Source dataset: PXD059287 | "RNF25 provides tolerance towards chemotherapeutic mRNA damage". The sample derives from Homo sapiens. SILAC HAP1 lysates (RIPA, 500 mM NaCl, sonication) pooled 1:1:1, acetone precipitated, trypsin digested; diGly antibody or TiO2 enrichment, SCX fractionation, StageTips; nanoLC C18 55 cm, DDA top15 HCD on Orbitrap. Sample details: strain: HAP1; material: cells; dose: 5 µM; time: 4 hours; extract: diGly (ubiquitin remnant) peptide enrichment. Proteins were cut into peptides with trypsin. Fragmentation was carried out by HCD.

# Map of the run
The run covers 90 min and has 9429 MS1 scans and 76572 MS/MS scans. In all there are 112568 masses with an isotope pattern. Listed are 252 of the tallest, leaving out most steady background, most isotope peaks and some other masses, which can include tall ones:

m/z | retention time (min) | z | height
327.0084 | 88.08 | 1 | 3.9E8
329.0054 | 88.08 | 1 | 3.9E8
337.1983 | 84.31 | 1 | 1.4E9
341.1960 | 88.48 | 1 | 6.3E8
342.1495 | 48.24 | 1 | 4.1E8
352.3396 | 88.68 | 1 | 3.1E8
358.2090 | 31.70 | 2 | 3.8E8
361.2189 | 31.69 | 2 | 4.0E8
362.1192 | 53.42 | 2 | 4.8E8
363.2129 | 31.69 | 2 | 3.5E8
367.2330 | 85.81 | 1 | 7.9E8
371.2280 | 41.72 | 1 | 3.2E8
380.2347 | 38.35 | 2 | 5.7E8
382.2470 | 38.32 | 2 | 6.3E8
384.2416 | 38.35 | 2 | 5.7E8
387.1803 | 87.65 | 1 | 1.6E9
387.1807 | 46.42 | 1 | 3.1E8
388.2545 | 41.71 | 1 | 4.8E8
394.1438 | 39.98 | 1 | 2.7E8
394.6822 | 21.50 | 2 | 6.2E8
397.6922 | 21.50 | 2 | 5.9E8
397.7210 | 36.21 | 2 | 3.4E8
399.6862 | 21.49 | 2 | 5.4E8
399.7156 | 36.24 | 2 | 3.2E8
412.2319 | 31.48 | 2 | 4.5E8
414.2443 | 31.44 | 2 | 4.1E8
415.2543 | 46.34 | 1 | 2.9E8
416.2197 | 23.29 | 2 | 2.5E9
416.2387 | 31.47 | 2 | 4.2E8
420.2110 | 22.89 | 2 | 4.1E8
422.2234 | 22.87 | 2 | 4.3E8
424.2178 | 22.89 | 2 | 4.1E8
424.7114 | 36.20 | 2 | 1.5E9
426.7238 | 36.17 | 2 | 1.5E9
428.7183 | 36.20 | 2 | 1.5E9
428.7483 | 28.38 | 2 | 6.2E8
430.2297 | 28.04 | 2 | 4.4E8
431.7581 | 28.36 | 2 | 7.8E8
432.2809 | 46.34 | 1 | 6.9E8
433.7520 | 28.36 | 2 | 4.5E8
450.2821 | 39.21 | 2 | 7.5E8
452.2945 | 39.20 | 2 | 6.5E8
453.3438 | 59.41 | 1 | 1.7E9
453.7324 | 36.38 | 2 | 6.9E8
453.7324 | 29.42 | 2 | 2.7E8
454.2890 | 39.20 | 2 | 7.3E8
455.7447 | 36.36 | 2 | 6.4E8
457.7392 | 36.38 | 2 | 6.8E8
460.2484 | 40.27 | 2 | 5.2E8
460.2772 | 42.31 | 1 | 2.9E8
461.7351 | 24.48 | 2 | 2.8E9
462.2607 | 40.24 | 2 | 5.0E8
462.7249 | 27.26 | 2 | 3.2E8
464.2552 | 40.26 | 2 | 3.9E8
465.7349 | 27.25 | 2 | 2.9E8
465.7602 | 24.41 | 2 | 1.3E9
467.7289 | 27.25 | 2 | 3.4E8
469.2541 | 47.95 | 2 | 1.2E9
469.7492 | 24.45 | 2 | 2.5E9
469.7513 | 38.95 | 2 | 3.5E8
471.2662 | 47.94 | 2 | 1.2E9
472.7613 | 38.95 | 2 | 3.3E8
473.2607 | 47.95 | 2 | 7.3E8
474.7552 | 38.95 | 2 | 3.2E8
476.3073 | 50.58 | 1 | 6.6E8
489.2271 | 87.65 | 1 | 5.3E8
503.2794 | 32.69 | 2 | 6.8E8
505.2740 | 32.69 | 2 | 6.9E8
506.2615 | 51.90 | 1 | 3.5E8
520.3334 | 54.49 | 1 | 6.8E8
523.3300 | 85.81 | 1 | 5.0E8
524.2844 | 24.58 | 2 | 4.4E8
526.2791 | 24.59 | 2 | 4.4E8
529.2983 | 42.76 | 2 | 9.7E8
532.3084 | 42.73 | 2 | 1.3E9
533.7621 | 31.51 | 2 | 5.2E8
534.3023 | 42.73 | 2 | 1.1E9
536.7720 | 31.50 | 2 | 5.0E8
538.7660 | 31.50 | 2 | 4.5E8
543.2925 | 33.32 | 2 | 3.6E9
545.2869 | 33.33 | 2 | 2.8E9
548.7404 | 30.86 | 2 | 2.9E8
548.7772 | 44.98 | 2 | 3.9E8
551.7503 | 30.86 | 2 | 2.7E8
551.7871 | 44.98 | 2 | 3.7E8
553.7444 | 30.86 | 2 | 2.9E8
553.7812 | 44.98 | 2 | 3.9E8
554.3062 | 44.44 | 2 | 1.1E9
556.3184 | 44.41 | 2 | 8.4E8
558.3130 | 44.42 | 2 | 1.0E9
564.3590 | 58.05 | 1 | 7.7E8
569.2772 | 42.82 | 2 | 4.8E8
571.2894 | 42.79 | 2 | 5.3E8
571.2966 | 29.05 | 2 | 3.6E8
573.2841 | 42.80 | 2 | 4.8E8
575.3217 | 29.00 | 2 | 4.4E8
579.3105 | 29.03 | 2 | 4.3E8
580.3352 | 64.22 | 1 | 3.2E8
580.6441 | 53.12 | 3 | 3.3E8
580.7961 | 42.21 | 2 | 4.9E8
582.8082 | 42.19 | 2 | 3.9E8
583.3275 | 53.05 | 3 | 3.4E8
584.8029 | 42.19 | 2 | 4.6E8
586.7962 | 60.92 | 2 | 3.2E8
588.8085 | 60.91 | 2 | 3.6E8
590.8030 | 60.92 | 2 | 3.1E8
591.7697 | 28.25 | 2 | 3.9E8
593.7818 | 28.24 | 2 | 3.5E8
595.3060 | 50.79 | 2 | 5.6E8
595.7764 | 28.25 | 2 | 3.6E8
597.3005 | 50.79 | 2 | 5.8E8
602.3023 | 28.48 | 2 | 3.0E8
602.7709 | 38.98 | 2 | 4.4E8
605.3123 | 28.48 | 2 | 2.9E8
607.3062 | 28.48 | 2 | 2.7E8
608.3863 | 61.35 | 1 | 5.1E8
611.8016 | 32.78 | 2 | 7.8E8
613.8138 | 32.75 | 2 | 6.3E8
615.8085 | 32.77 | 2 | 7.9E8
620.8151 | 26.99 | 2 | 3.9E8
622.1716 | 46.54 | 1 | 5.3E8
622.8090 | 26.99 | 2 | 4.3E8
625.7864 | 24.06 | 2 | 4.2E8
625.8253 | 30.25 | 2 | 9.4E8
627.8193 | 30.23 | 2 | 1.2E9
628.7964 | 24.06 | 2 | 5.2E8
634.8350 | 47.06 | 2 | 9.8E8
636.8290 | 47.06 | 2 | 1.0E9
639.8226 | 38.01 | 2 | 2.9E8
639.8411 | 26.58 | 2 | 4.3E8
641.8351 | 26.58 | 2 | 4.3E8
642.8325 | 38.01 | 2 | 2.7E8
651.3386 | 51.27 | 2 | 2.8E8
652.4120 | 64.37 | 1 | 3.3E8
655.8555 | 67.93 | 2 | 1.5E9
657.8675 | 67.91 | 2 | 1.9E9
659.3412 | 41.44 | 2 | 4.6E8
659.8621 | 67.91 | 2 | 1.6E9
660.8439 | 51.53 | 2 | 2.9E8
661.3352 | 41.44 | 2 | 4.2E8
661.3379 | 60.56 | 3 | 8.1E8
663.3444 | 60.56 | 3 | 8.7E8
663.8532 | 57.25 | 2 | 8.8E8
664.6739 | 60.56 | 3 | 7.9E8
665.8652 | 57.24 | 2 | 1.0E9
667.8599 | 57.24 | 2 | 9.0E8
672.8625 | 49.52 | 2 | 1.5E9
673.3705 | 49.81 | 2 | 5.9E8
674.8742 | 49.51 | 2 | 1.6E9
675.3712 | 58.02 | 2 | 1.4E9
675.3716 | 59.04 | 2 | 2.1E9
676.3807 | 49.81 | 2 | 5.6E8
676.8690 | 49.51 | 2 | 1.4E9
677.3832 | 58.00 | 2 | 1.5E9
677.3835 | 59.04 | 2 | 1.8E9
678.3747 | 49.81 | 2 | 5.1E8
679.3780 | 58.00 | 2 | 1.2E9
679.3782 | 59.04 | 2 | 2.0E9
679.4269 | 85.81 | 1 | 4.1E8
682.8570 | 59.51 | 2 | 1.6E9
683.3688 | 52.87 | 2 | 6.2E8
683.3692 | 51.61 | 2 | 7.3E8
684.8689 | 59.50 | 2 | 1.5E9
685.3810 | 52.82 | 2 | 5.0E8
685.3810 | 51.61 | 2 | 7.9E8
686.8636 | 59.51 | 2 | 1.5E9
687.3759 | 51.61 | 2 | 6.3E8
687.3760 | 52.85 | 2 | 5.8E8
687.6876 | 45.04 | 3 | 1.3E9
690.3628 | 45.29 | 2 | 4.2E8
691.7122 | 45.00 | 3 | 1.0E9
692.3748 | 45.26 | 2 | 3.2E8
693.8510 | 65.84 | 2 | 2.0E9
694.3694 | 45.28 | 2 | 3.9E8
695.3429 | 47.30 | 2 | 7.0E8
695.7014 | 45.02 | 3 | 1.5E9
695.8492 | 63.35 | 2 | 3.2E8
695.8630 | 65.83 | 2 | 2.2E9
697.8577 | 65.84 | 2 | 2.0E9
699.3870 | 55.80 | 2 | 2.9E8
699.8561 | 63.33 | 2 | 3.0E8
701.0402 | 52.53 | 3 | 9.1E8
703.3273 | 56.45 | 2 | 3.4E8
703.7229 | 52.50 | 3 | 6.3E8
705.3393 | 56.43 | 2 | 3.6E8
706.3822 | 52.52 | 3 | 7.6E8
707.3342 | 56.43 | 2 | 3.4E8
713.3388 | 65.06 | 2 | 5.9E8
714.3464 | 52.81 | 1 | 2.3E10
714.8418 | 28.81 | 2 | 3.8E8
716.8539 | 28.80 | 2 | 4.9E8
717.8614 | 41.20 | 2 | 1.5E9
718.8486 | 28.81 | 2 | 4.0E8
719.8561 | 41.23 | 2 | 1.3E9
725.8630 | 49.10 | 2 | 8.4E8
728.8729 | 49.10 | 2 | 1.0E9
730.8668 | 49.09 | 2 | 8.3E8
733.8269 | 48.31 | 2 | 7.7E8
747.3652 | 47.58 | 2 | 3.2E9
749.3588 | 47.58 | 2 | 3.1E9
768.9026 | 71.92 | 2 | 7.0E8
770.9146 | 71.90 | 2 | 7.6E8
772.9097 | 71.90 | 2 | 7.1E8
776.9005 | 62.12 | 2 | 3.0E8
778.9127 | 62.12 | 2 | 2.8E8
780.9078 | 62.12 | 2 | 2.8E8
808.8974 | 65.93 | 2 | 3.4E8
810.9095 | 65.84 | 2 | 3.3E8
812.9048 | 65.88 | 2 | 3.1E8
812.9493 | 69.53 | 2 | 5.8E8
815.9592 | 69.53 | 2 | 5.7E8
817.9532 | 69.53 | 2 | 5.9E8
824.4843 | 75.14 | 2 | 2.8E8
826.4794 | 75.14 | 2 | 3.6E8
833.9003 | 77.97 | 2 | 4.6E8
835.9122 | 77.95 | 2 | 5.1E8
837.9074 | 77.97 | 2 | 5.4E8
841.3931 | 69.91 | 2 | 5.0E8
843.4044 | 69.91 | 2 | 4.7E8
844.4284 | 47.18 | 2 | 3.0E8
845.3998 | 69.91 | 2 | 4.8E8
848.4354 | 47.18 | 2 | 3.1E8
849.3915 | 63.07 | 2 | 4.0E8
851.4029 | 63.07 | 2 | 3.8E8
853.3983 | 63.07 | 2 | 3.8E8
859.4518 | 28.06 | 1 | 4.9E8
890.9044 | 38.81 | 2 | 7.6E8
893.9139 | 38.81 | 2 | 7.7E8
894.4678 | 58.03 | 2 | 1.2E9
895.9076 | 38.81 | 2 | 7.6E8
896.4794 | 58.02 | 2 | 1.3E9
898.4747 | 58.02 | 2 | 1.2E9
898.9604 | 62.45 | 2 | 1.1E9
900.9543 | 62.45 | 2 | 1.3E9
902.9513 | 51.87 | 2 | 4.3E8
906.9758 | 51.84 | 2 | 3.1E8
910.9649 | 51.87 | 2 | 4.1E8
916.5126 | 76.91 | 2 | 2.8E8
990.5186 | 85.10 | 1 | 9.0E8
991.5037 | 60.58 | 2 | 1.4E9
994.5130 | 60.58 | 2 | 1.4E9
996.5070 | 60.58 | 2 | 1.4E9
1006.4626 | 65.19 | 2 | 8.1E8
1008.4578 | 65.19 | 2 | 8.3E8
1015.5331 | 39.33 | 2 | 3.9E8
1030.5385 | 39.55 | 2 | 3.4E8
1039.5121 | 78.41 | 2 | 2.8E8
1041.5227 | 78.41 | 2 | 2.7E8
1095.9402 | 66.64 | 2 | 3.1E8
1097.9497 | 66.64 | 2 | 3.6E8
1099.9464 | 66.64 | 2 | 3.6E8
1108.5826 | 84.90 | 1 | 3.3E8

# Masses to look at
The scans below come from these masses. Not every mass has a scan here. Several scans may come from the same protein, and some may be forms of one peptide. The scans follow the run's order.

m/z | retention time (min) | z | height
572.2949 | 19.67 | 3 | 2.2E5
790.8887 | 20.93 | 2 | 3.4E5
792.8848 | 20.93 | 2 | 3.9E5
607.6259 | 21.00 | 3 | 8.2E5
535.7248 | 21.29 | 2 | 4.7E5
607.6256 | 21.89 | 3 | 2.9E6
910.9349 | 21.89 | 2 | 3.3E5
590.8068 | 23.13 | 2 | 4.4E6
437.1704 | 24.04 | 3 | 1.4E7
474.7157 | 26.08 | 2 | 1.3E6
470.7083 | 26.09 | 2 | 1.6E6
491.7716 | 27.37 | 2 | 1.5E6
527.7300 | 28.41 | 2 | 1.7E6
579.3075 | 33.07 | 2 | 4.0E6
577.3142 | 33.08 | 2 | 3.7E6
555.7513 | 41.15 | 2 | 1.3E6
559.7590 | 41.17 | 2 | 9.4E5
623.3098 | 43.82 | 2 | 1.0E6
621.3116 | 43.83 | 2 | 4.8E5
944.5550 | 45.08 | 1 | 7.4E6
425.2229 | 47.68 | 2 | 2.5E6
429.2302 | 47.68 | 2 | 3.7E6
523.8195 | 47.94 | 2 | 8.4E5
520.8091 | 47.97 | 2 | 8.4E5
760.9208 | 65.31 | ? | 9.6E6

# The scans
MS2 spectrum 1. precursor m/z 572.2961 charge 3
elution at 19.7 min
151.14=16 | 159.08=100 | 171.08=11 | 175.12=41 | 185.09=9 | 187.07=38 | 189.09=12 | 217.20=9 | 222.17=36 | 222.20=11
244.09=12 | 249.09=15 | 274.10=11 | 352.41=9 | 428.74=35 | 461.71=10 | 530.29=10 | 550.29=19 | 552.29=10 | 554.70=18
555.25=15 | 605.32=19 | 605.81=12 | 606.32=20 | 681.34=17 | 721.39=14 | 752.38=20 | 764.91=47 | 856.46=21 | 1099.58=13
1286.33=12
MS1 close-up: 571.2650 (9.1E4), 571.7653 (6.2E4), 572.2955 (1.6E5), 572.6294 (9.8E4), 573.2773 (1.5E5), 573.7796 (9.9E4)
Proposed peptide: DASTLQSQK[+4.0251]AEGTGDAK[+4.0251] (99%)
Source protein: High mobility group nucleosome-binding domain-containing protein 4 (HMGN4, O00479)
Identified fragments: 151.14 [y1+], 222.17 [y2+], 552.29 [y6+], 681.34 [y7+], 752.38 [y8+], 1099.58 [y11+], 550.29 [y11++], 721.39 [y14++], 764.91 [y15++], 187.07 [b2+], 274.10 [b3+], 605.32 [y12-H2O++], 605.81 [y12-NH3++], 159.08 [a2+], 171.08 [internal ST-H2O], 189.09 [internal ST], 244.09 [internal GDA]

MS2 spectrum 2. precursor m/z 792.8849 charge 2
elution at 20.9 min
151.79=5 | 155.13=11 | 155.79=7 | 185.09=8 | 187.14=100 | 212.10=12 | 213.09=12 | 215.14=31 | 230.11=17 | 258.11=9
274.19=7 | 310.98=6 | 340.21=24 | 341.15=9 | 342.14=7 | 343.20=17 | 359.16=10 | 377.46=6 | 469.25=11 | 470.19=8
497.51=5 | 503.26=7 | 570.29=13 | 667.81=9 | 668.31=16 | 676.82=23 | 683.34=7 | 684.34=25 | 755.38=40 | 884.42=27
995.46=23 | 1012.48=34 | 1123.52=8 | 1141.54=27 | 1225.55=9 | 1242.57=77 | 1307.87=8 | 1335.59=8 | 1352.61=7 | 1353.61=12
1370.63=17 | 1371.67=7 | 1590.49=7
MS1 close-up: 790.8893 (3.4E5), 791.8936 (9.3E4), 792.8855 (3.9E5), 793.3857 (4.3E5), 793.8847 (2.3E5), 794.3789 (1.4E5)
Proposed peptide: TLQTEQEANTEGQK[+8.0142] (99%)
Source protein: A-kinase anchor protein 9 (AKAP9, Q99996)
Identified fragments: 155.13 [y1+], 340.21 [y3+], 469.25 [y4+], 570.29 [y5+], 684.34 [y6+], 755.38 [y7+], 884.42 [y8+], 1012.48 [y9+], 1141.54 [y10+], 1242.57 [y11+], 1370.63 [y12+], 215.14 [b2+], 343.20 [b3+], 995.46 [y9-NH3+], 1123.52 [y10-H2O+], 1225.55 [y11-NH3+], 1352.61 [y12-H2O+], 1353.61 [y12-NH3+], 676.82 [y12-H2O++], 683.34 [b6-H2O+], 187.14 [a2+], 212.10 [internal QT-H2O], 230.11 [internal QT], 258.11 [internal EQ], 341.15 [internal QTE-H2O], 359.16 [internal QTE]

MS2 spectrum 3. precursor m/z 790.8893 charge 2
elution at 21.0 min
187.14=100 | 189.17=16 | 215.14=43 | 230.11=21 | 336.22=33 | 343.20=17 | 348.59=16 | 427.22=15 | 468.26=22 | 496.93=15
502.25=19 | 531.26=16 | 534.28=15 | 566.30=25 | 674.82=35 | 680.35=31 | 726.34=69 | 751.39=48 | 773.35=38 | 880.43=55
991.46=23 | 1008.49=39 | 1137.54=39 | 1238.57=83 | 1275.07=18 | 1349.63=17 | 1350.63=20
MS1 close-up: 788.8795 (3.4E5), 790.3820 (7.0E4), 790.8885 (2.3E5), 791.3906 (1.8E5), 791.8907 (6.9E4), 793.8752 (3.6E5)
Against scan 2, the neutral mass is about 3.99 Da lighter. The peaks in common include scan 2's b2+ and b3+. Moved by the same mass: scan 2's y3+ to 336.22, y5+ to 566.30, y6+ to 680.35, y7+ to 751.39, y8+ to 880.43.
Proposed peptide: TLQTEQEANTEGQK[+4.0251] (99%)
Source protein: A-kinase anchor protein 9 (AKAP9, Q99996)
Identified fragments: 336.22 [y3+], 566.30 [y5+], 680.35 [y6+], 751.39 [y7+], 880.43 [y8+], 1008.49 [y9+], 1137.54 [y10+], 1238.57 [y11+], 215.14 [b2+], 343.20 [b3+], 991.46 [y9-NH3+], 1349.63 [y12-NH3+], 674.82 [y12-H2O++], 427.22 [b4-NH3+], 187.14 [a2+], 230.11 [internal QT], 1350.63 [y12-NH3+ 13C]

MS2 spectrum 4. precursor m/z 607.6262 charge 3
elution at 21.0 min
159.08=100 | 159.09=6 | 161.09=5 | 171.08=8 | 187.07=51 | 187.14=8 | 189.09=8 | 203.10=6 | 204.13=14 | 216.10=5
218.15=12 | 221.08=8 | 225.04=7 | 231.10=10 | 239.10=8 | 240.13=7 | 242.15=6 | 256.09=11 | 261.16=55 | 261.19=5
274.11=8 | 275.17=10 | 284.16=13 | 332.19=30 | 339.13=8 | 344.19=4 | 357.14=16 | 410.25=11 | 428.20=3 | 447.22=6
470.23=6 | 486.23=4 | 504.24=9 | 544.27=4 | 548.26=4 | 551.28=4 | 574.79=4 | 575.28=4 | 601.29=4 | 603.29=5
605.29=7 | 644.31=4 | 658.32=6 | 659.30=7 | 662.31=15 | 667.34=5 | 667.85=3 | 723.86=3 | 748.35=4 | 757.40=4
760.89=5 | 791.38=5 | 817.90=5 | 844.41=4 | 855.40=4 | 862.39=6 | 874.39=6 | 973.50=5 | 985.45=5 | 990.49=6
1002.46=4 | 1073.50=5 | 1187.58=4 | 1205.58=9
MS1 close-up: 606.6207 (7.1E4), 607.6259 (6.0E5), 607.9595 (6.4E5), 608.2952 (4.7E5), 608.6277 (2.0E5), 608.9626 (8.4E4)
Compared with scan 1, the neutral mass is about 105.99 Da heavier. Shared peaks include that scan's b2+ and b3+. Moved by the same mass, divided by the ion's charge: that scan's y11+ to 1205.58, y11++ to 603.29, y15++ to 817.90.
Proposed peptide: DASTLQSQKAEGTGDAK[+114.0429] (99%)
Source protein: High mobility group nucleosome-binding domain-containing protein 4 (HMGN4, O00479)
Identified fragments: 261.16 [y1+], 332.19 [y2+], 447.22 [y3+], 504.24 [y4+], 605.29 [y5+], 662.31 [y6+], 862.39 [y8+], 990.49 [y9+], 1205.58 [y11+], 603.29 [y11++], 723.86 [y13++], 817.90 [y15++], 187.07 [b2+], 274.11 [b3+], 486.23 [y4-H2O+], 644.31 [y6-H2O+], 1187.58 [y11-H2O+], 658.32 [y12-H2O++], 844.41 [y16-H2O++], 256.09 [b3-H2O+], 357.14 [b4-H2O+], 470.23 [b5-H2O+], 159.08 [a2+], 161.09 [internal ST-CO], 171.08 [internal ST-H2O], 189.09 [internal ST], 216.10 [internal QS], 242.15 [internal LQ], 344.19 [internal SQK]

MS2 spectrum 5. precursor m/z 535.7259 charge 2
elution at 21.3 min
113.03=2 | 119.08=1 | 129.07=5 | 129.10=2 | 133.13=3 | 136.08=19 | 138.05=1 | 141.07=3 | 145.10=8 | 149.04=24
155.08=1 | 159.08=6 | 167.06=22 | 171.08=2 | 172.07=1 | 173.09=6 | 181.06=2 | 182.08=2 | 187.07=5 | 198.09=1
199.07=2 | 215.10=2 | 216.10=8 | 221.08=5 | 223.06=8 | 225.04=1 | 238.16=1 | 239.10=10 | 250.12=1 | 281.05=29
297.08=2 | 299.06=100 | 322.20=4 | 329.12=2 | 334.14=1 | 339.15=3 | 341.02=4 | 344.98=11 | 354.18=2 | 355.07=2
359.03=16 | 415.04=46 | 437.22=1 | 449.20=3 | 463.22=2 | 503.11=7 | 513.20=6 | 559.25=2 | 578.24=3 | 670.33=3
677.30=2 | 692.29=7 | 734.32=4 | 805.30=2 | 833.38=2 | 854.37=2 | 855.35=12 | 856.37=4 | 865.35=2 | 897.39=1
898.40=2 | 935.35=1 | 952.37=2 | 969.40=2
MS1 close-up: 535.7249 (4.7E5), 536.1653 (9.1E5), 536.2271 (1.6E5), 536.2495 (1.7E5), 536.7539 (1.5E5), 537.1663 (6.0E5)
Proposed peptide: GEEK[+114.0429]PSM[+15.9949]Y (90%)
Source protein: Proteasome activator complex subunit 2 (PSME2, Q9UL46)
Identified fragments: 182.08 [y1+], 329.12 [y2+], 513.20 [y4+], 187.07 [b2+], 449.20 [y4-CH4SO+], 159.08 [a2+], 136.08 [immonium Y]

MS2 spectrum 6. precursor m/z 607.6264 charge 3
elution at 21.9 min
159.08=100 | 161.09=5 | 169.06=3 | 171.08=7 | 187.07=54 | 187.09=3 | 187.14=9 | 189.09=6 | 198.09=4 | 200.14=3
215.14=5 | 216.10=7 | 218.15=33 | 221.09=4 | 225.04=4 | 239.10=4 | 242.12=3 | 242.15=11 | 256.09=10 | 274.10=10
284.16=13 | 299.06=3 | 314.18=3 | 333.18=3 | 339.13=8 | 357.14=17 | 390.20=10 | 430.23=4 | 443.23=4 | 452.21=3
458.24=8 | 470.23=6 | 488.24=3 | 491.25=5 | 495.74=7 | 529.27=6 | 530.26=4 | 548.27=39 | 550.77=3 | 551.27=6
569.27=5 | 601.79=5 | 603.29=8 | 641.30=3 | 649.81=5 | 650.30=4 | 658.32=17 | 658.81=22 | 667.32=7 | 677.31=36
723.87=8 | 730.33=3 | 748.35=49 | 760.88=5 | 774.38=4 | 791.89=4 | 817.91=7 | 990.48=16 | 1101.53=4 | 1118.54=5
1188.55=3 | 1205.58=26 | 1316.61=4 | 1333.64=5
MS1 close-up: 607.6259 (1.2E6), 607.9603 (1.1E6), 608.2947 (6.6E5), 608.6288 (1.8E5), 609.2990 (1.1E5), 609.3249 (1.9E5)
The same precursor as scan 4. A modification may sit on another residue here, which would move the fragments between the two sites. Shared peaks include scan 4's b2+, b3+, y9+, y11+, y11++, y13++ and y15++.
Proposed peptide: DASTLQSQK[+114.0429]AEGTGDAK (99%)
Source protein: High mobility group nucleosome-binding domain-containing protein 4 (HMGN4, O00479)
Identified fragments: 218.15 [y2+], 333.18 [y3+], 390.20 [y4+], 491.25 [y5+], 548.27 [y6+], 677.31 [y7+], 748.35 [y8+], 990.48 [y9+], 495.74 [y9++], 1118.54 [y10+], 1205.58 [y11+], 603.29 [y11++], 1333.64 [y12+], 667.32 [y12++], 723.87 [y13++], 774.38 [y14++], 817.91 [y15++], 187.07 [b2+], 274.10 [b3+], 488.24 [b5+], 200.14 [y2-H2O+], 187.09 [y4-NH3++], 530.26 [y6-H2O+], 730.33 [y8-H2O+], 1101.53 [y10-NH3+], 550.77 [y10-H2O++], 551.27 [y10-NH3++], 1188.55 [y11-NH3+], 1316.61 [y12-NH3+], 658.32 [y12-H2O++], 658.81 [y12-NH3++], 169.06 [b2-H2O+], 256.09 [b3-H2O+], 357.14 [b4-H2O+], 470.23 [b5-H2O+], 159.08 [a2+], 161.09 [internal ST-CO], 171.08 [internal ST-H2O], 187.14 [internal TL-CO], 189.09 [internal ST], 198.09 [internal QS-H2O], 215.14 [internal TL], 216.10 [internal QS], 242.15 [internal LQ], 314.18 [internal K[+114.0429]A], 430.23 [internal STLQ], 443.23 [internal K[+114.0429]AE], 458.24 [internal SQK[+114.0429]], 529.27 [internal SQK[+114.0429]A]

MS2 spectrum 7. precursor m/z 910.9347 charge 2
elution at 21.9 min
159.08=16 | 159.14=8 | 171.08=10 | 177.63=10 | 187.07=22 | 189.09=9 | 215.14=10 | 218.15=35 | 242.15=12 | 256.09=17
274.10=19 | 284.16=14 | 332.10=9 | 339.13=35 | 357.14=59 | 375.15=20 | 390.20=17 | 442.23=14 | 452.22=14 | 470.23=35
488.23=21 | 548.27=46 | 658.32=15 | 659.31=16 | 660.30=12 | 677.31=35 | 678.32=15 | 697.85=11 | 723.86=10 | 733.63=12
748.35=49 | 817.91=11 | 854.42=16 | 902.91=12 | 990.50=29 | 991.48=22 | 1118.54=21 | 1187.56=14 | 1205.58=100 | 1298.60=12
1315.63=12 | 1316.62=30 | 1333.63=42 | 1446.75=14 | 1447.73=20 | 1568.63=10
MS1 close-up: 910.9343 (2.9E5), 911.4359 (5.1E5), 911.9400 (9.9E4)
Same neutral mass as scan 4, at another charge. A modification may sit on another residue here, which would move the fragments between the two sites. The peaks in common include scan 4's b2+, b3+, y9+, y11+, y13++ and y15++.
Proposed peptide: DASTLQSQK[+114.0429]AEGTGDAK (99%)
Source protein: High mobility group nucleosome-binding domain-containing protein 4 (HMGN4, O00479)
Identified fragments: 218.15 [y2+], 390.20 [y4+], 548.27 [y6+], 677.31 [y7+], 748.35 [y8+], 990.50 [y9+], 1118.54 [y10+], 1205.58 [y11+], 1333.63 [y12+], 723.86 [y13++], 817.91 [y15++], 187.07 [b2+], 274.10 [b3+], 375.15 [b4+], 488.23 [b5+], 659.31 [y7-H2O+], 1187.56 [y11-H2O+], 1315.63 [y12-H2O+], 1316.62 [y12-NH3+], 658.32 [y12-H2O++], 256.09 [b3-H2O+], 357.14 [b4-H2O+], 470.23 [b5-H2O+], 159.08 [a2+], 171.08 [internal ST-H2O], 189.09 [internal ST], 215.14 [internal TL], 242.15 [internal LQ]

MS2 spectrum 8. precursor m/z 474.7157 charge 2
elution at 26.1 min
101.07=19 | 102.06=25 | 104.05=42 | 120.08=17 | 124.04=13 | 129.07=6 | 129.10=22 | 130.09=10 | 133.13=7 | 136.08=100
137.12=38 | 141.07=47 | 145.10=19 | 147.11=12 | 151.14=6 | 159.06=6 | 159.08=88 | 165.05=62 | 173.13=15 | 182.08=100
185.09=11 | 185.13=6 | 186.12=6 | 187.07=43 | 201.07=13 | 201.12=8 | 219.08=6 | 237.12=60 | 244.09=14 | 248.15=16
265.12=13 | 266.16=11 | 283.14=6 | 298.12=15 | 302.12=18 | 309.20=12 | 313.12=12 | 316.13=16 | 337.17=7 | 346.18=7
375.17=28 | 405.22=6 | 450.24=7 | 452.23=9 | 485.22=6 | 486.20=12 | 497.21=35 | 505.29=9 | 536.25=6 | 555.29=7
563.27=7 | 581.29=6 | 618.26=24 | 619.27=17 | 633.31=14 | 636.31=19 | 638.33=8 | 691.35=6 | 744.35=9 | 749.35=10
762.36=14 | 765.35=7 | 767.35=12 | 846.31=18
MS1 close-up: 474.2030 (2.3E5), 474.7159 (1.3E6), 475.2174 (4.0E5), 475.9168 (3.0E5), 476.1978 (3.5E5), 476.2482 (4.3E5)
Proposed peptide: GEEK[+8.0142]PSMY (99%)
Source protein: Proteasome activator complex subunit 2 (PSME2, Q9UL46)
Identified fragments: 182.08 [y1+], 313.12 [y2+], 497.21 [y4+], 633.31 [y5+], 762.36 [y6+], 187.07 [b2+], 636.31 [b6+], 767.35 [b7+], 744.35 [y6-H2O+], 375.17 [b7-H2O++], 159.08 [a2+], 185.09 [internal PS], 201.07 [internal SM-H2O], 219.08 [internal SM], 248.15 [internal EK[+8.0142]-H2O], 266.16 [internal EK[+8.0142]], 298.12 [internal PSM-H2O], 316.13 [internal PSM], 450.24 [internal EK[+8.0142]PS], 102.06 [immonium E], 104.05 [immonium M], 136.08 [immonium Y]

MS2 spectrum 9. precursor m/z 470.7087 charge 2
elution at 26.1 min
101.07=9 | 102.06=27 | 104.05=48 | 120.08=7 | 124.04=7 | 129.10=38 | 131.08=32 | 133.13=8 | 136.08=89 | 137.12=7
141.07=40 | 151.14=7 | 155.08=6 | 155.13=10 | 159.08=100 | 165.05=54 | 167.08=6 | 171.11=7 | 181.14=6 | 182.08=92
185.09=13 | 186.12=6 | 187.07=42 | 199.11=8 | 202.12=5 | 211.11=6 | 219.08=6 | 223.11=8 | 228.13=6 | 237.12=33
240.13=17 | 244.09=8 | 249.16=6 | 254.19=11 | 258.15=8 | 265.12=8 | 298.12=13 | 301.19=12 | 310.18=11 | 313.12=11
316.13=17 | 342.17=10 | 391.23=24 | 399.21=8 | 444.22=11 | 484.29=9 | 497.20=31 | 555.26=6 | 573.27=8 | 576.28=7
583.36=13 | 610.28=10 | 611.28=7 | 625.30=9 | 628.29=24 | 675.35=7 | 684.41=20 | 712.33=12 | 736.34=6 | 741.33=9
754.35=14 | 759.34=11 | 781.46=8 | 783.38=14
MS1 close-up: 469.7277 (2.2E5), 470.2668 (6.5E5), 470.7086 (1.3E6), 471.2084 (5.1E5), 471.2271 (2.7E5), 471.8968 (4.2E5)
Relative to scan 8, this peptide measures about 8.01 Da lighter. Recurring here: that scan's b2+, y1+, y2+ and y4+. Shifted by that mass: that scan's b6+ to 628.29, b7+ to 759.34, y5+ to 625.30, y6+ to 754.35.
Proposed peptide: GEEKPSMY (95%)
Source protein: Proteasome activator complex subunit 2 (PSME2, Q9UL46)
Identified fragments: 182.08 [y1+], 313.12 [y2+], 497.20 [y4+], 625.30 [y5+], 754.35 [y6+], 187.07 [b2+], 628.29 [b6+], 759.34 [b7+], 736.34 [y6-H2O+], 610.28 [b6-H2O+], 741.33 [b7-H2O+], 159.08 [a2+], 167.08 [internal PS-H2O], 185.09 [internal PS], 219.08 [internal SM], 240.13 [internal EK-H2O], 258.15 [internal EK], 298.12 [internal PSM-H2O], 316.13 [internal PSM], 102.06 [immonium E], 104.05 [immonium M], 136.08 [immonium Y]

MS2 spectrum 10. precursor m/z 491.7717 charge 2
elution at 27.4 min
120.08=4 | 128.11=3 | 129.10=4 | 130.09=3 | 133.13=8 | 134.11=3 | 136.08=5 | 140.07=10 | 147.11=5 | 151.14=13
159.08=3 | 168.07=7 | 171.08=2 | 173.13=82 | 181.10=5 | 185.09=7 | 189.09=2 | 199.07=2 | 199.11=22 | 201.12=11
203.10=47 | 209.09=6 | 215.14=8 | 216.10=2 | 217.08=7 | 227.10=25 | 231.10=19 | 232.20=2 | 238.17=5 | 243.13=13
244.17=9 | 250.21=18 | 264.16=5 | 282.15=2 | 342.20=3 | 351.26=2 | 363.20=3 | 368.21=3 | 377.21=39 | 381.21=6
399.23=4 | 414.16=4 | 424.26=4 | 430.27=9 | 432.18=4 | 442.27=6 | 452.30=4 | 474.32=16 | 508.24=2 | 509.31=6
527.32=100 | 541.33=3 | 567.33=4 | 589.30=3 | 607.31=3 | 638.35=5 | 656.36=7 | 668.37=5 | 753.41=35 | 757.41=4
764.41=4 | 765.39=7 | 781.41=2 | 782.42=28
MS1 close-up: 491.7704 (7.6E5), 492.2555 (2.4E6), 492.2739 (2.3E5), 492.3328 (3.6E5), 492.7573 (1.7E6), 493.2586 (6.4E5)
Proposed peptide: SINTDTLSK[+4.0251] (99%)
Source protein: Protein NEDD1 (NEDD1, Q8NHV4)
Identified fragments: 151.14 [y1+], 238.17 [y2+], 351.26 [y3+], 452.30 [y4+], 567.33 [y5+], 668.37 [y6+], 782.42 [y7+], 201.12 [b2+], 133.13 [y1-H2O+], 134.11 [y1-NH3+], 764.41 [y7-H2O+], 765.39 [y7-NH3+], 173.13 [a2+], 432.18 [internal NTDT]

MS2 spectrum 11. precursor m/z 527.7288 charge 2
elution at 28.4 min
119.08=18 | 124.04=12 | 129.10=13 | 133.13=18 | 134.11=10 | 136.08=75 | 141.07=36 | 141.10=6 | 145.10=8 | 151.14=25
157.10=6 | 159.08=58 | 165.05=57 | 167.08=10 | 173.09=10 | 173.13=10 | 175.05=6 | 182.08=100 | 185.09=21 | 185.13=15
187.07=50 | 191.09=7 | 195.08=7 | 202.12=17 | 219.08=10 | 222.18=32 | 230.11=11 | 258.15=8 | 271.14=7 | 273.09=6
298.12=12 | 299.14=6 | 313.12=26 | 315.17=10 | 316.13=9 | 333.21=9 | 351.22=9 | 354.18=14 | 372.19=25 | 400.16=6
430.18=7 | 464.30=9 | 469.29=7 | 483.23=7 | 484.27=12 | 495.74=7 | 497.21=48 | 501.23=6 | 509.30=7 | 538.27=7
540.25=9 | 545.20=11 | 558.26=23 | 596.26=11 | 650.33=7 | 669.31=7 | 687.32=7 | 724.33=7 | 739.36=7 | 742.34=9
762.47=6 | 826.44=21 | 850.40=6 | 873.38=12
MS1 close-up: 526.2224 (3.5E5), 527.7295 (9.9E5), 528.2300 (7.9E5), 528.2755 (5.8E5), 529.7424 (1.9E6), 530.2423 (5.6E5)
Relative to scan 5, this peptide measures about 15.99 Da lighter. The peaks in common include scan 5's b2+ and y1+. Moved by the same mass: that scan's y2+ to 313.12, y4+ to 497.21.
Proposed peptide: GEEK[+114.0429]PSMY (99%)
Source protein: Proteasome activator complex subunit 2 (PSME2, Q9UL46)
Identified fragments: 182.08 [y1+], 313.12 [y2+], 400.16 [y3+], 497.21 [y4+], 739.36 [y5+], 187.07 [b2+], 558.26 [b4+], 742.34 [b6+], 873.38 [b7+], 540.25 [b4-H2O+], 724.33 [b6-H2O+], 159.08 [a2+], 157.10 [internal PS-CO], 167.08 [internal PS-H2O], 185.09 [internal PS], 191.09 [internal SM-CO], 219.08 [internal SM], 298.12 [internal PSM-H2O], 316.13 [internal PSM], 354.18 [internal EK[+114.0429]-H2O], 372.19 [internal EK[+114.0429]], 501.23 [internal EEK[+114.0429]], 136.08 [immonium Y]

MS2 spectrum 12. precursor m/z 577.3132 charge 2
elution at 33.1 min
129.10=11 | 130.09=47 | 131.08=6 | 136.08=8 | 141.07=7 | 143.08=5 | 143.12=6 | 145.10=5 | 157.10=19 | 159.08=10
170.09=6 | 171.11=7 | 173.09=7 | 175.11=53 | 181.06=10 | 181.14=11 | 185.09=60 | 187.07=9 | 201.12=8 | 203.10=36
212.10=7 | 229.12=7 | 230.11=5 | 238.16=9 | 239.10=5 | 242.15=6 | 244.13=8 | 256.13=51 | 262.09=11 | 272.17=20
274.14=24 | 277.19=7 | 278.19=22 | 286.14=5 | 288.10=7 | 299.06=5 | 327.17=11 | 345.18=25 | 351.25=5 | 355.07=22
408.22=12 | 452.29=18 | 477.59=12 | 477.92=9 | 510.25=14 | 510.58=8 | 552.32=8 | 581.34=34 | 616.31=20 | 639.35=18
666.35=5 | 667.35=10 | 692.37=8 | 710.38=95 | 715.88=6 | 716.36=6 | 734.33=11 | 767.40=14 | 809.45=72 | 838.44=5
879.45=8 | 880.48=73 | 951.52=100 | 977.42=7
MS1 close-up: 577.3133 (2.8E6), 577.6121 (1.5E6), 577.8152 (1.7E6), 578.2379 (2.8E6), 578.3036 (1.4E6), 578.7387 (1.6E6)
Proposed peptide: TTAAVEETIGR[+6.0201] (99%)
Source protein: A-kinase anchor protein 9 (AKAP9, Q99996)
Identified fragments: 181.14 [y1+], 238.16 [y2+], 351.25 [y3+], 452.29 [y4+], 581.34 [y5+], 710.38 [y6+], 809.45 [y7+], 880.48 [y8+], 951.52 [y9+], 203.10 [b2+], 274.14 [b3+], 345.18 [b4+], 692.37 [y6-H2O+], 185.09 [b2-H2O+], 256.13 [b3-H2O+], 327.17 [b4-H2O+], 175.11 [a2+], 143.08 [internal AA], 143.12 [internal AV-CO], 145.10 [internal TA-CO], 171.11 [internal AV], 173.09 [internal TA], 201.12 [internal VE-CO], 229.12 [internal VE], 242.15 [internal AAV], 244.13 [internal TAA]

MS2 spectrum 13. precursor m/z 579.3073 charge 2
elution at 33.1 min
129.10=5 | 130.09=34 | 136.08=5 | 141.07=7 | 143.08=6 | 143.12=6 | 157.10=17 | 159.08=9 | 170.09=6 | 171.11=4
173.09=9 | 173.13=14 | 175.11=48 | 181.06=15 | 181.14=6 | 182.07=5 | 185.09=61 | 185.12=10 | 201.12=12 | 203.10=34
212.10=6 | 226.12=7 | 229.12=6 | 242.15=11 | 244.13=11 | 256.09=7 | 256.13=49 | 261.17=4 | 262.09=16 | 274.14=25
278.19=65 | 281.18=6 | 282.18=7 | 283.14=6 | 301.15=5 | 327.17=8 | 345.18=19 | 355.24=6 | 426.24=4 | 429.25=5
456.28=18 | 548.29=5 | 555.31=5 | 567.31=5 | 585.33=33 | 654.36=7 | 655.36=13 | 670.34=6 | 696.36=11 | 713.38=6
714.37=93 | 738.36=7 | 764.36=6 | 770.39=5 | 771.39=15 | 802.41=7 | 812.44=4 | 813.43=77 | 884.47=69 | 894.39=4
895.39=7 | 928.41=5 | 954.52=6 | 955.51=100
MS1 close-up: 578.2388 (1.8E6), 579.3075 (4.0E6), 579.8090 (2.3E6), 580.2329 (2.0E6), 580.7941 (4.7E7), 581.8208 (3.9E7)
Relative to scan 12, this peptide measures about 3.99 Da heavier. Shared peaks include scan 12's b2+, b3+ and b4+. Moved by the same mass: scan 12's y1+ to 185.12, y2+ to 242.15, y3+ to 355.24, y4+ to 456.28, y5+ to 585.33.
Proposed peptide: TTAAVEETIGR[+10.0083] (99%)
Source protein: A-kinase anchor protein 9 (AKAP9, Q99996)
Identified fragments: 185.12 [y1+], 242.15 [y2+], 355.24 [y3+], 456.28 [y4+], 585.33 [y5+], 714.37 [y6+], 813.43 [y7+], 884.47 [y8+], 955.51 [y9+], 203.10 [b2+], 274.14 [b3+], 345.18 [b4+], 567.31 [y5-H2O+], 696.36 [y6-H2O+], 185.09 [b2-H2O+], 256.13 [b3-H2O+], 327.17 [b4-H2O+], 426.24 [b5-H2O+], 175.11 [a2+], 143.08 [internal AA], 143.12 [internal AV-CO], 171.11 [internal AV], 173.09 [internal TA], 201.12 [internal VE-CO], 226.12 [internal TAA-H2O], 229.12 [internal VE], 244.13 [internal TAA]

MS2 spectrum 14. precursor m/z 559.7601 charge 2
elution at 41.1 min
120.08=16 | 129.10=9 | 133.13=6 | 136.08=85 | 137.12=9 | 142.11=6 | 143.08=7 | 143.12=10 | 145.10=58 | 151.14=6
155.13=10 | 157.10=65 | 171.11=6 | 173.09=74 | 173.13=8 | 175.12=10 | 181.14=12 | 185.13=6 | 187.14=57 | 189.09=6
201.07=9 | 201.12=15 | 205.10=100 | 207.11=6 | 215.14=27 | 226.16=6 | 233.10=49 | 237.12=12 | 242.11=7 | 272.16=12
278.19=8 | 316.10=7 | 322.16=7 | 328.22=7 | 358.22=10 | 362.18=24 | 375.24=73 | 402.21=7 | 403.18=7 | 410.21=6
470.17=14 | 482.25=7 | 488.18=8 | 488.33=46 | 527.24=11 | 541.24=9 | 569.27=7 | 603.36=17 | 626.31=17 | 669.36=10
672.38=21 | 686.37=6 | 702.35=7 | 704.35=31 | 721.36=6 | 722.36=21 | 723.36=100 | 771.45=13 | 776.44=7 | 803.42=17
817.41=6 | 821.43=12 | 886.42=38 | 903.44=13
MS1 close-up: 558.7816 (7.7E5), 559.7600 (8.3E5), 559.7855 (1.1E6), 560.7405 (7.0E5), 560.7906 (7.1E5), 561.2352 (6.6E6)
Proposed peptide: TMYPGSC[+125.0477]VK[+8.0142] (65%); else something unlisted (35%)
Source protein: A-kinase anchor protein 9 (AKAP9, Q99996), if the peptide is right
Identified fragments: 155.13 [y1+], 482.25 [y3+], 626.31 [y5+], 723.36 [y6+], 362.18 [y6++], 886.42 [y7+], 233.10 [b2+], 137.12 [y1-H2O+], 205.10 [a2+], 242.11 [internal PGS], 136.08 [immonium Y]

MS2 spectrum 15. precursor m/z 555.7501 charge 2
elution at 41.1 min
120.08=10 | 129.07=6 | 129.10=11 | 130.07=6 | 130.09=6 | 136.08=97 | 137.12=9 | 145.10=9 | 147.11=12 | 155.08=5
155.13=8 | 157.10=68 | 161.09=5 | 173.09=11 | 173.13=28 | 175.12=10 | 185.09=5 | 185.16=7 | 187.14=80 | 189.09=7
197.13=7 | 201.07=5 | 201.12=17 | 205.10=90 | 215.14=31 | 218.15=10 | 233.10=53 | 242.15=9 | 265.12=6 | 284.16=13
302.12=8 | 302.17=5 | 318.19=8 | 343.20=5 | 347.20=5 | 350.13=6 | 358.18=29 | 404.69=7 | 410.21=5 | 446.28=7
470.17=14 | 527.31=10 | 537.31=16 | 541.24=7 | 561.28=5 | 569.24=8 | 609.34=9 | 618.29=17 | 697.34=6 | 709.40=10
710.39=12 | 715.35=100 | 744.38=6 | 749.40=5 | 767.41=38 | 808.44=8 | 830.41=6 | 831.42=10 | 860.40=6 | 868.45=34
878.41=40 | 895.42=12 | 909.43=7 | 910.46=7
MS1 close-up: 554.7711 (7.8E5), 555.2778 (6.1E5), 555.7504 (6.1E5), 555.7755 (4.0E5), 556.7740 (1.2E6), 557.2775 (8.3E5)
Proposed peptide: TMYPGSC[+125.0477]VK (90%)
Source protein: A-kinase anchor protein 9 (AKAP9, Q99996)
Identified fragments: 147.11 [y1+], 561.28 [y4+], 618.29 [y5+], 715.35 [y6+], 358.18 [y6++], 878.41 [y7+], 233.10 [b2+], 129.10 [y1-H2O+], 130.09 [y1-NH3+], 697.34 [y6-H2O+], 860.40 [y7-H2O+], 205.10 [a2+], 155.08 [internal PG], 569.24 [internal PGSC[+125.0477]V], 136.08 [immonium Y]

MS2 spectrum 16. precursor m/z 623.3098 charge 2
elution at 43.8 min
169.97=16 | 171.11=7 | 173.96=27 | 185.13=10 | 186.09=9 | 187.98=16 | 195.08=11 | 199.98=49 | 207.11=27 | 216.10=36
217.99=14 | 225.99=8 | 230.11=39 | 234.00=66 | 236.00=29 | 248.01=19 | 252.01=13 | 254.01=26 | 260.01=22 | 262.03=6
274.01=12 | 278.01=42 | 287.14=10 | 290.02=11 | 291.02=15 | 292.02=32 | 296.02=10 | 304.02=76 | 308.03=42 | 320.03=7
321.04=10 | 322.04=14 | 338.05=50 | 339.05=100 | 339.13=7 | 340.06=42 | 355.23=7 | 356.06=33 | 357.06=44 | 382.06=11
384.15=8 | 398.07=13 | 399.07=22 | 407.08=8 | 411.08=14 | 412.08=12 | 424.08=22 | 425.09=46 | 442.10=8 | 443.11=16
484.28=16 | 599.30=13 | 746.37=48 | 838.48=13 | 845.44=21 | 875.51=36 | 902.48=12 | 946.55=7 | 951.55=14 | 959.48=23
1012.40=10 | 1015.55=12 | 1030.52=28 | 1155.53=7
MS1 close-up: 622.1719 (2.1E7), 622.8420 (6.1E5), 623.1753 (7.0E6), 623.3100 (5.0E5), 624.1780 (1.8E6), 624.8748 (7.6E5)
Proposed peptide: TNANVFDEAVR[+10.0083] (99%)
Source protein: F-box DNA helicase 1 (FBH1, Q8NFZ0)
Identified fragments: 185.13 [y1+], 355.23 [y3+], 484.28 [y4+], 599.30 [y5+], 746.37 [y6+], 845.44 [y7+], 959.48 [y8+], 1030.52 [y9+], 216.10 [b2+], 287.14 [b3+], 384.15 [b4-NH3+]

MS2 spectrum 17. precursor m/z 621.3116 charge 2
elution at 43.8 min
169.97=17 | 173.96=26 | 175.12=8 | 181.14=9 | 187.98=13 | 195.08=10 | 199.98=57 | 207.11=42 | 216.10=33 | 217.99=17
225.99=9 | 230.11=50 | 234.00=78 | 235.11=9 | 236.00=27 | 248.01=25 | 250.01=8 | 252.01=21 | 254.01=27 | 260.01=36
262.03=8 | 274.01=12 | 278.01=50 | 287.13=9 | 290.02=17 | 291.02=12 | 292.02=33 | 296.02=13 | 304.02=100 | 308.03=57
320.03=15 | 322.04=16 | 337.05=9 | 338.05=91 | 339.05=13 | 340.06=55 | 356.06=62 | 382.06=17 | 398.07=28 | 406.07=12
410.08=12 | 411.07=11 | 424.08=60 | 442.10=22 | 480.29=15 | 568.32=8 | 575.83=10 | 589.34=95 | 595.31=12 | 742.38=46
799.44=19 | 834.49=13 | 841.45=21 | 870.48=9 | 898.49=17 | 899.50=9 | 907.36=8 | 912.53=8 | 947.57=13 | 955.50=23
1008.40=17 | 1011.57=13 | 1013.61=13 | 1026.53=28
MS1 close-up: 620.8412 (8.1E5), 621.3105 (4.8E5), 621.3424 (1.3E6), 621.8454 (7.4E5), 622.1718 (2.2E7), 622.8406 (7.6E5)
Compared with scan 16, the neutral mass is about 4.00 Da lighter. The peaks in common include scan 16's b2+ and b3+. Moved by the same mass: that scan's y4+ to 480.29, y5+ to 595.31, y6+ to 742.38, y7+ to 841.45, y8+ to 955.50.
Proposed peptide: TNANVFDEAVR[+6.0201] (90%)
Source protein: F-box DNA helicase 1 (FBH1, Q8NFZ0)
Identified fragments: 181.14 [y1+], 480.29 [y4+], 595.31 [y5+], 742.38 [y6+], 841.45 [y7+], 955.50 [y8+], 1026.53 [y9+], 216.10 [b2+], 287.13 [b3+]

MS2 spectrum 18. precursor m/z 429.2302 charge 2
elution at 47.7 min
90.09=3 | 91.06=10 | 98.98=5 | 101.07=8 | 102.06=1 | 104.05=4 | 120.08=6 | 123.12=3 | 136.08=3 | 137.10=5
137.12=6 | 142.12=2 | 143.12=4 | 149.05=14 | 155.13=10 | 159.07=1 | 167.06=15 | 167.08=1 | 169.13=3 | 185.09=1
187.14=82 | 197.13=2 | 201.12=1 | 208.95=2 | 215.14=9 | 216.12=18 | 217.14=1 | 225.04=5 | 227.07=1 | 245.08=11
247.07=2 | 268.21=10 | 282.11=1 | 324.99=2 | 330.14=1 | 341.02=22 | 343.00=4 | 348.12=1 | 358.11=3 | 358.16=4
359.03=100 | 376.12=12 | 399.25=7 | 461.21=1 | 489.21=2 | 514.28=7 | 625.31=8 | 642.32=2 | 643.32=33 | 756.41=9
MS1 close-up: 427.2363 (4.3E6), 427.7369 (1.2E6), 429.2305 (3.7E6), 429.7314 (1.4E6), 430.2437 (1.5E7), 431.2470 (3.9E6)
Proposed peptide: TLEDMLK[+8.0142] (99%)
Source protein: A-kinase anchor protein 9 (AKAP9, Q99996)
Identified fragments: 155.13 [y1+], 268.21 [y2+], 399.25 [y3+], 514.28 [y4+], 643.32 [y5+], 756.41 [y6+], 215.14 [b2+], 137.12 [y1-H2O+], 625.31 [y5-H2O+], 197.13 [b2-H2O+], 187.14 [a2+], 358.11 [internal EDM-H2O], 358.16 [internal LED], 376.12 [internal EDM], 102.06 [immonium E], 104.05 [immonium M]

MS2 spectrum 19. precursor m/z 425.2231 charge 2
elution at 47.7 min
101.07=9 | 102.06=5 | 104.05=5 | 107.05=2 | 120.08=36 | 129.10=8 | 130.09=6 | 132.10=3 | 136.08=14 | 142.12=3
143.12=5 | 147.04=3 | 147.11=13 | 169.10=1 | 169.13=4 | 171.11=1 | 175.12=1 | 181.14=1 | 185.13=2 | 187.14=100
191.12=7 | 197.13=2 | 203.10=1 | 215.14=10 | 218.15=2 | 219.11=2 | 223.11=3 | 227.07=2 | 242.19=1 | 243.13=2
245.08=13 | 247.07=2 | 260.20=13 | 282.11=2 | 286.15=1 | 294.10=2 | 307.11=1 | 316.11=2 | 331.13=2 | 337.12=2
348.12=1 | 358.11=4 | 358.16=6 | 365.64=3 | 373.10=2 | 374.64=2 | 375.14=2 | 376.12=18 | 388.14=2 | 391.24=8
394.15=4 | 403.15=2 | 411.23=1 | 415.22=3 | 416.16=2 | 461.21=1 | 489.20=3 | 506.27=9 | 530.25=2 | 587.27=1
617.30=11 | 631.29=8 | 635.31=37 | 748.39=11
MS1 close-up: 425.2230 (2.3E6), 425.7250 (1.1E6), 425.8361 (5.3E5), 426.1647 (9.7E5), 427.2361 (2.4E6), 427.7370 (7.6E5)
Relative to scan 18, this peptide measures about 8.01 Da lighter. Recurring here: that scan's b2+. Moved by the same mass: that scan's y1+ to 147.11, y2+ to 260.20, y3+ to 391.24, y4+ to 506.27, y5+ to 635.31.
Proposed peptide: TLEDMLK (99%)
Source protein: A-kinase anchor protein 9 (AKAP9, Q99996)
Identified fragments: 147.11 [y1+], 260.20 [y2+], 391.24 [y3+], 506.27 [y4+], 635.31 [y5+], 748.39 [y6+], 215.14 [b2+], 129.10 [y1-H2O+], 130.09 [y1-NH3+], 242.19 [y2-H2O+], 617.30 [y5-H2O+], 197.13 [b2-H2O+], 187.14 [a2+], 227.07 [internal ED-H2O], 243.13 [internal LE], 245.08 [internal ED], 247.07 [internal DM], 358.11 [internal EDM-H2O], 358.16 [internal LED], 376.12 [internal EDM], 489.20 [internal LEDM], 102.06 [immonium E], 104.05 [immonium M]

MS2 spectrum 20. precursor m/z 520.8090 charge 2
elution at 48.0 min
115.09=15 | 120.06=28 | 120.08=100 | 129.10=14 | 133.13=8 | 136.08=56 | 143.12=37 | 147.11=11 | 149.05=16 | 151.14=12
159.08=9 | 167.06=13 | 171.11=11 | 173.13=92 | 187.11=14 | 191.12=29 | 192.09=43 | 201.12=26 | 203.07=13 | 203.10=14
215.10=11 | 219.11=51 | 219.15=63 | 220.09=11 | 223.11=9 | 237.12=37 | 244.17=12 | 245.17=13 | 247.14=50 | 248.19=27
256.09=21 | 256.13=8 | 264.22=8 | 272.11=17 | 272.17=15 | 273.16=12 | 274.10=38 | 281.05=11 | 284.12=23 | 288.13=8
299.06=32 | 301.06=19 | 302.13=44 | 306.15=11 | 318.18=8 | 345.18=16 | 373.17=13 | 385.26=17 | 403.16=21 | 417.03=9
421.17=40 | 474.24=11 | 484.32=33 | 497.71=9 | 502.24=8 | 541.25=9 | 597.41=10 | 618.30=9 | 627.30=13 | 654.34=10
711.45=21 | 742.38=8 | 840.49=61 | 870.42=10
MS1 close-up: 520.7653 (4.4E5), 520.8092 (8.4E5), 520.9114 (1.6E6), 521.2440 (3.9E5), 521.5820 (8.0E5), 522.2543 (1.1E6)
Proposed peptide: TVENIVLPR (99%)
Source protein: F-box DNA helicase 1 (FBH1, Q8NFZ0)
Identified fragments: 272.17 [y2+], 385.26 [y3+], 484.32 [y4+], 597.41 [y5+], 711.45 [y6+], 840.49 [y7+], 201.12 [b2+], 173.13 [a2+]

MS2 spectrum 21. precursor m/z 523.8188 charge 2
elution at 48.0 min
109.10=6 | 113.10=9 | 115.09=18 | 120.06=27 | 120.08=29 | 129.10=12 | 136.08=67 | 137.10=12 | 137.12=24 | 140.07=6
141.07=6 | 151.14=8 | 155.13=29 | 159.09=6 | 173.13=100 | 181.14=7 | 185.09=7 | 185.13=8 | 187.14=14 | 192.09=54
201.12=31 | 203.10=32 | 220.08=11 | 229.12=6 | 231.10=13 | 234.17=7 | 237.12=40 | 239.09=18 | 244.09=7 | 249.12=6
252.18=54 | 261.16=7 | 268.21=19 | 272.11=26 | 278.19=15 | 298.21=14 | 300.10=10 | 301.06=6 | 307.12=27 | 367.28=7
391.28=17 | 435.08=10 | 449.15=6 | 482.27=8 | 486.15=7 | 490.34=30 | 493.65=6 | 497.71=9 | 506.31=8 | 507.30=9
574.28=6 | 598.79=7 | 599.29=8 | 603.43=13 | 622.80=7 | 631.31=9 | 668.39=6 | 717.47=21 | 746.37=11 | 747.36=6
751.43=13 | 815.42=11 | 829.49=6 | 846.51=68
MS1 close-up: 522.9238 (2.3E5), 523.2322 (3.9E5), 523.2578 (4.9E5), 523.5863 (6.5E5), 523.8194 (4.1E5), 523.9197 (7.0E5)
Against scan 20, the neutral mass is about 6.02 Da heavier. Recurring here: that scan's b2+. Shifted by that mass: that scan's y2+ to 278.19, y3+ to 391.28, y4+ to 490.34, y5+ to 603.43, y6+ to 717.47.
Proposed peptide: TVENIVLPR[+6.0201] (99%)
Source protein: F-box DNA helicase 1 (FBH1, Q8NFZ0)
Identified fragments: 181.14 [y1+], 278.19 [y2+], 391.28 [y3+], 490.34 [y4+], 603.43 [y5+], 717.47 [y6+], 846.51 [y7+], 201.12 [b2+], 261.16 [y2-NH3+], 829.49 [y7-NH3+], 173.13 [a2+]

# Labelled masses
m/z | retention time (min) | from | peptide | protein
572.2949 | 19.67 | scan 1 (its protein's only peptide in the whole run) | DASTLQSQK[+4.0251]AEGTGDAK[+4.0251] | HMGN4 (rests on one peptide)
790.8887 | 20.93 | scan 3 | TLQTEQEANTEGQK[+4.0251] | AKAP9
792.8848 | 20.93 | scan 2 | TLQTEQEANTEGQK[+8.0142] | AKAP9
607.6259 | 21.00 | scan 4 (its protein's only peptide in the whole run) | DASTLQSQKAEGTGDAK[+114.0429] | HMGN4 (rests on one peptide)
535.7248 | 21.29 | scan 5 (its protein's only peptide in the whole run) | GEEK[+114.0429]PSM[+15.9949]Y | PSME2 (rests on one peptide)
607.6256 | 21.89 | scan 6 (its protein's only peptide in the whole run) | DASTLQSQK[+114.0429]AEGTGDAK | HMGN4 (rests on one peptide)
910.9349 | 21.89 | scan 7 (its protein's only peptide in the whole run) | DASTLQSQK[+114.0429]AEGTGDAK | HMGN4 (rests on one peptide)
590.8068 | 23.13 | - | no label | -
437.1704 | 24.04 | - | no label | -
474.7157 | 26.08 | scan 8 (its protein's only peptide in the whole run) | GEEK[+8.0142]PSMY | PSME2 (rests on one peptide)
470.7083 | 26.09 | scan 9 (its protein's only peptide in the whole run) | GEEKPSMY | PSME2 (rests on one peptide)
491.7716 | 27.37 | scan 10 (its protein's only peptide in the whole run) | SINTDTLSK[+4.0251] | NEDD1 (rests on one peptide)
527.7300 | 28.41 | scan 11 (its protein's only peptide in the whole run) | GEEK[+114.0429]PSMY | PSME2 (rests on one peptide)
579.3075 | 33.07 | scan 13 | TTAAVEETIGR[+10.0083] | AKAP9
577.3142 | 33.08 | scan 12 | TTAAVEETIGR[+6.0201] | AKAP9
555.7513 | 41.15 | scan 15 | TMYPGSC[+125.0477]VK | AKAP9
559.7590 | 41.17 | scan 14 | TMYPGSC[+125.0477]VK[+8.0142] (uncertain) | AKAP9, if the peptide is right
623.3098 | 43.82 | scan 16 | TNANVFDEAVR[+10.0083] | FBH1
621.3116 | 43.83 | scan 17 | TNANVFDEAVR[+6.0201] | FBH1
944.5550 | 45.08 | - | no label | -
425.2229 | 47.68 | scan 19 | TLEDMLK | AKAP9
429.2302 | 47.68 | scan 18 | TLEDMLK[+8.0142] | AKAP9
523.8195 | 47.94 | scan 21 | TVENIVLPR[+6.0201] | FBH1
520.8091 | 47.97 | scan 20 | TVENIVLPR | FBH1
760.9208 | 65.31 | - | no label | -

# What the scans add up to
- Scans 2, 3, 12, 13, 15, 18 and 19: 4 peptides of A-kinase anchor protein 9 (AKAP9, Q99996). These scans cover residues 786-792, 1399-1407, 1741-1751 and 3390-3403 of its 3907 residues. Scan 14 may belong here too.
- Scans 16, 17, 20 and 21: 2 peptides of F-box DNA helicase 1 (FBH1, Q8NFZ0). These scans cover residues 750-760 and 1026-1034 of its 1043 residues.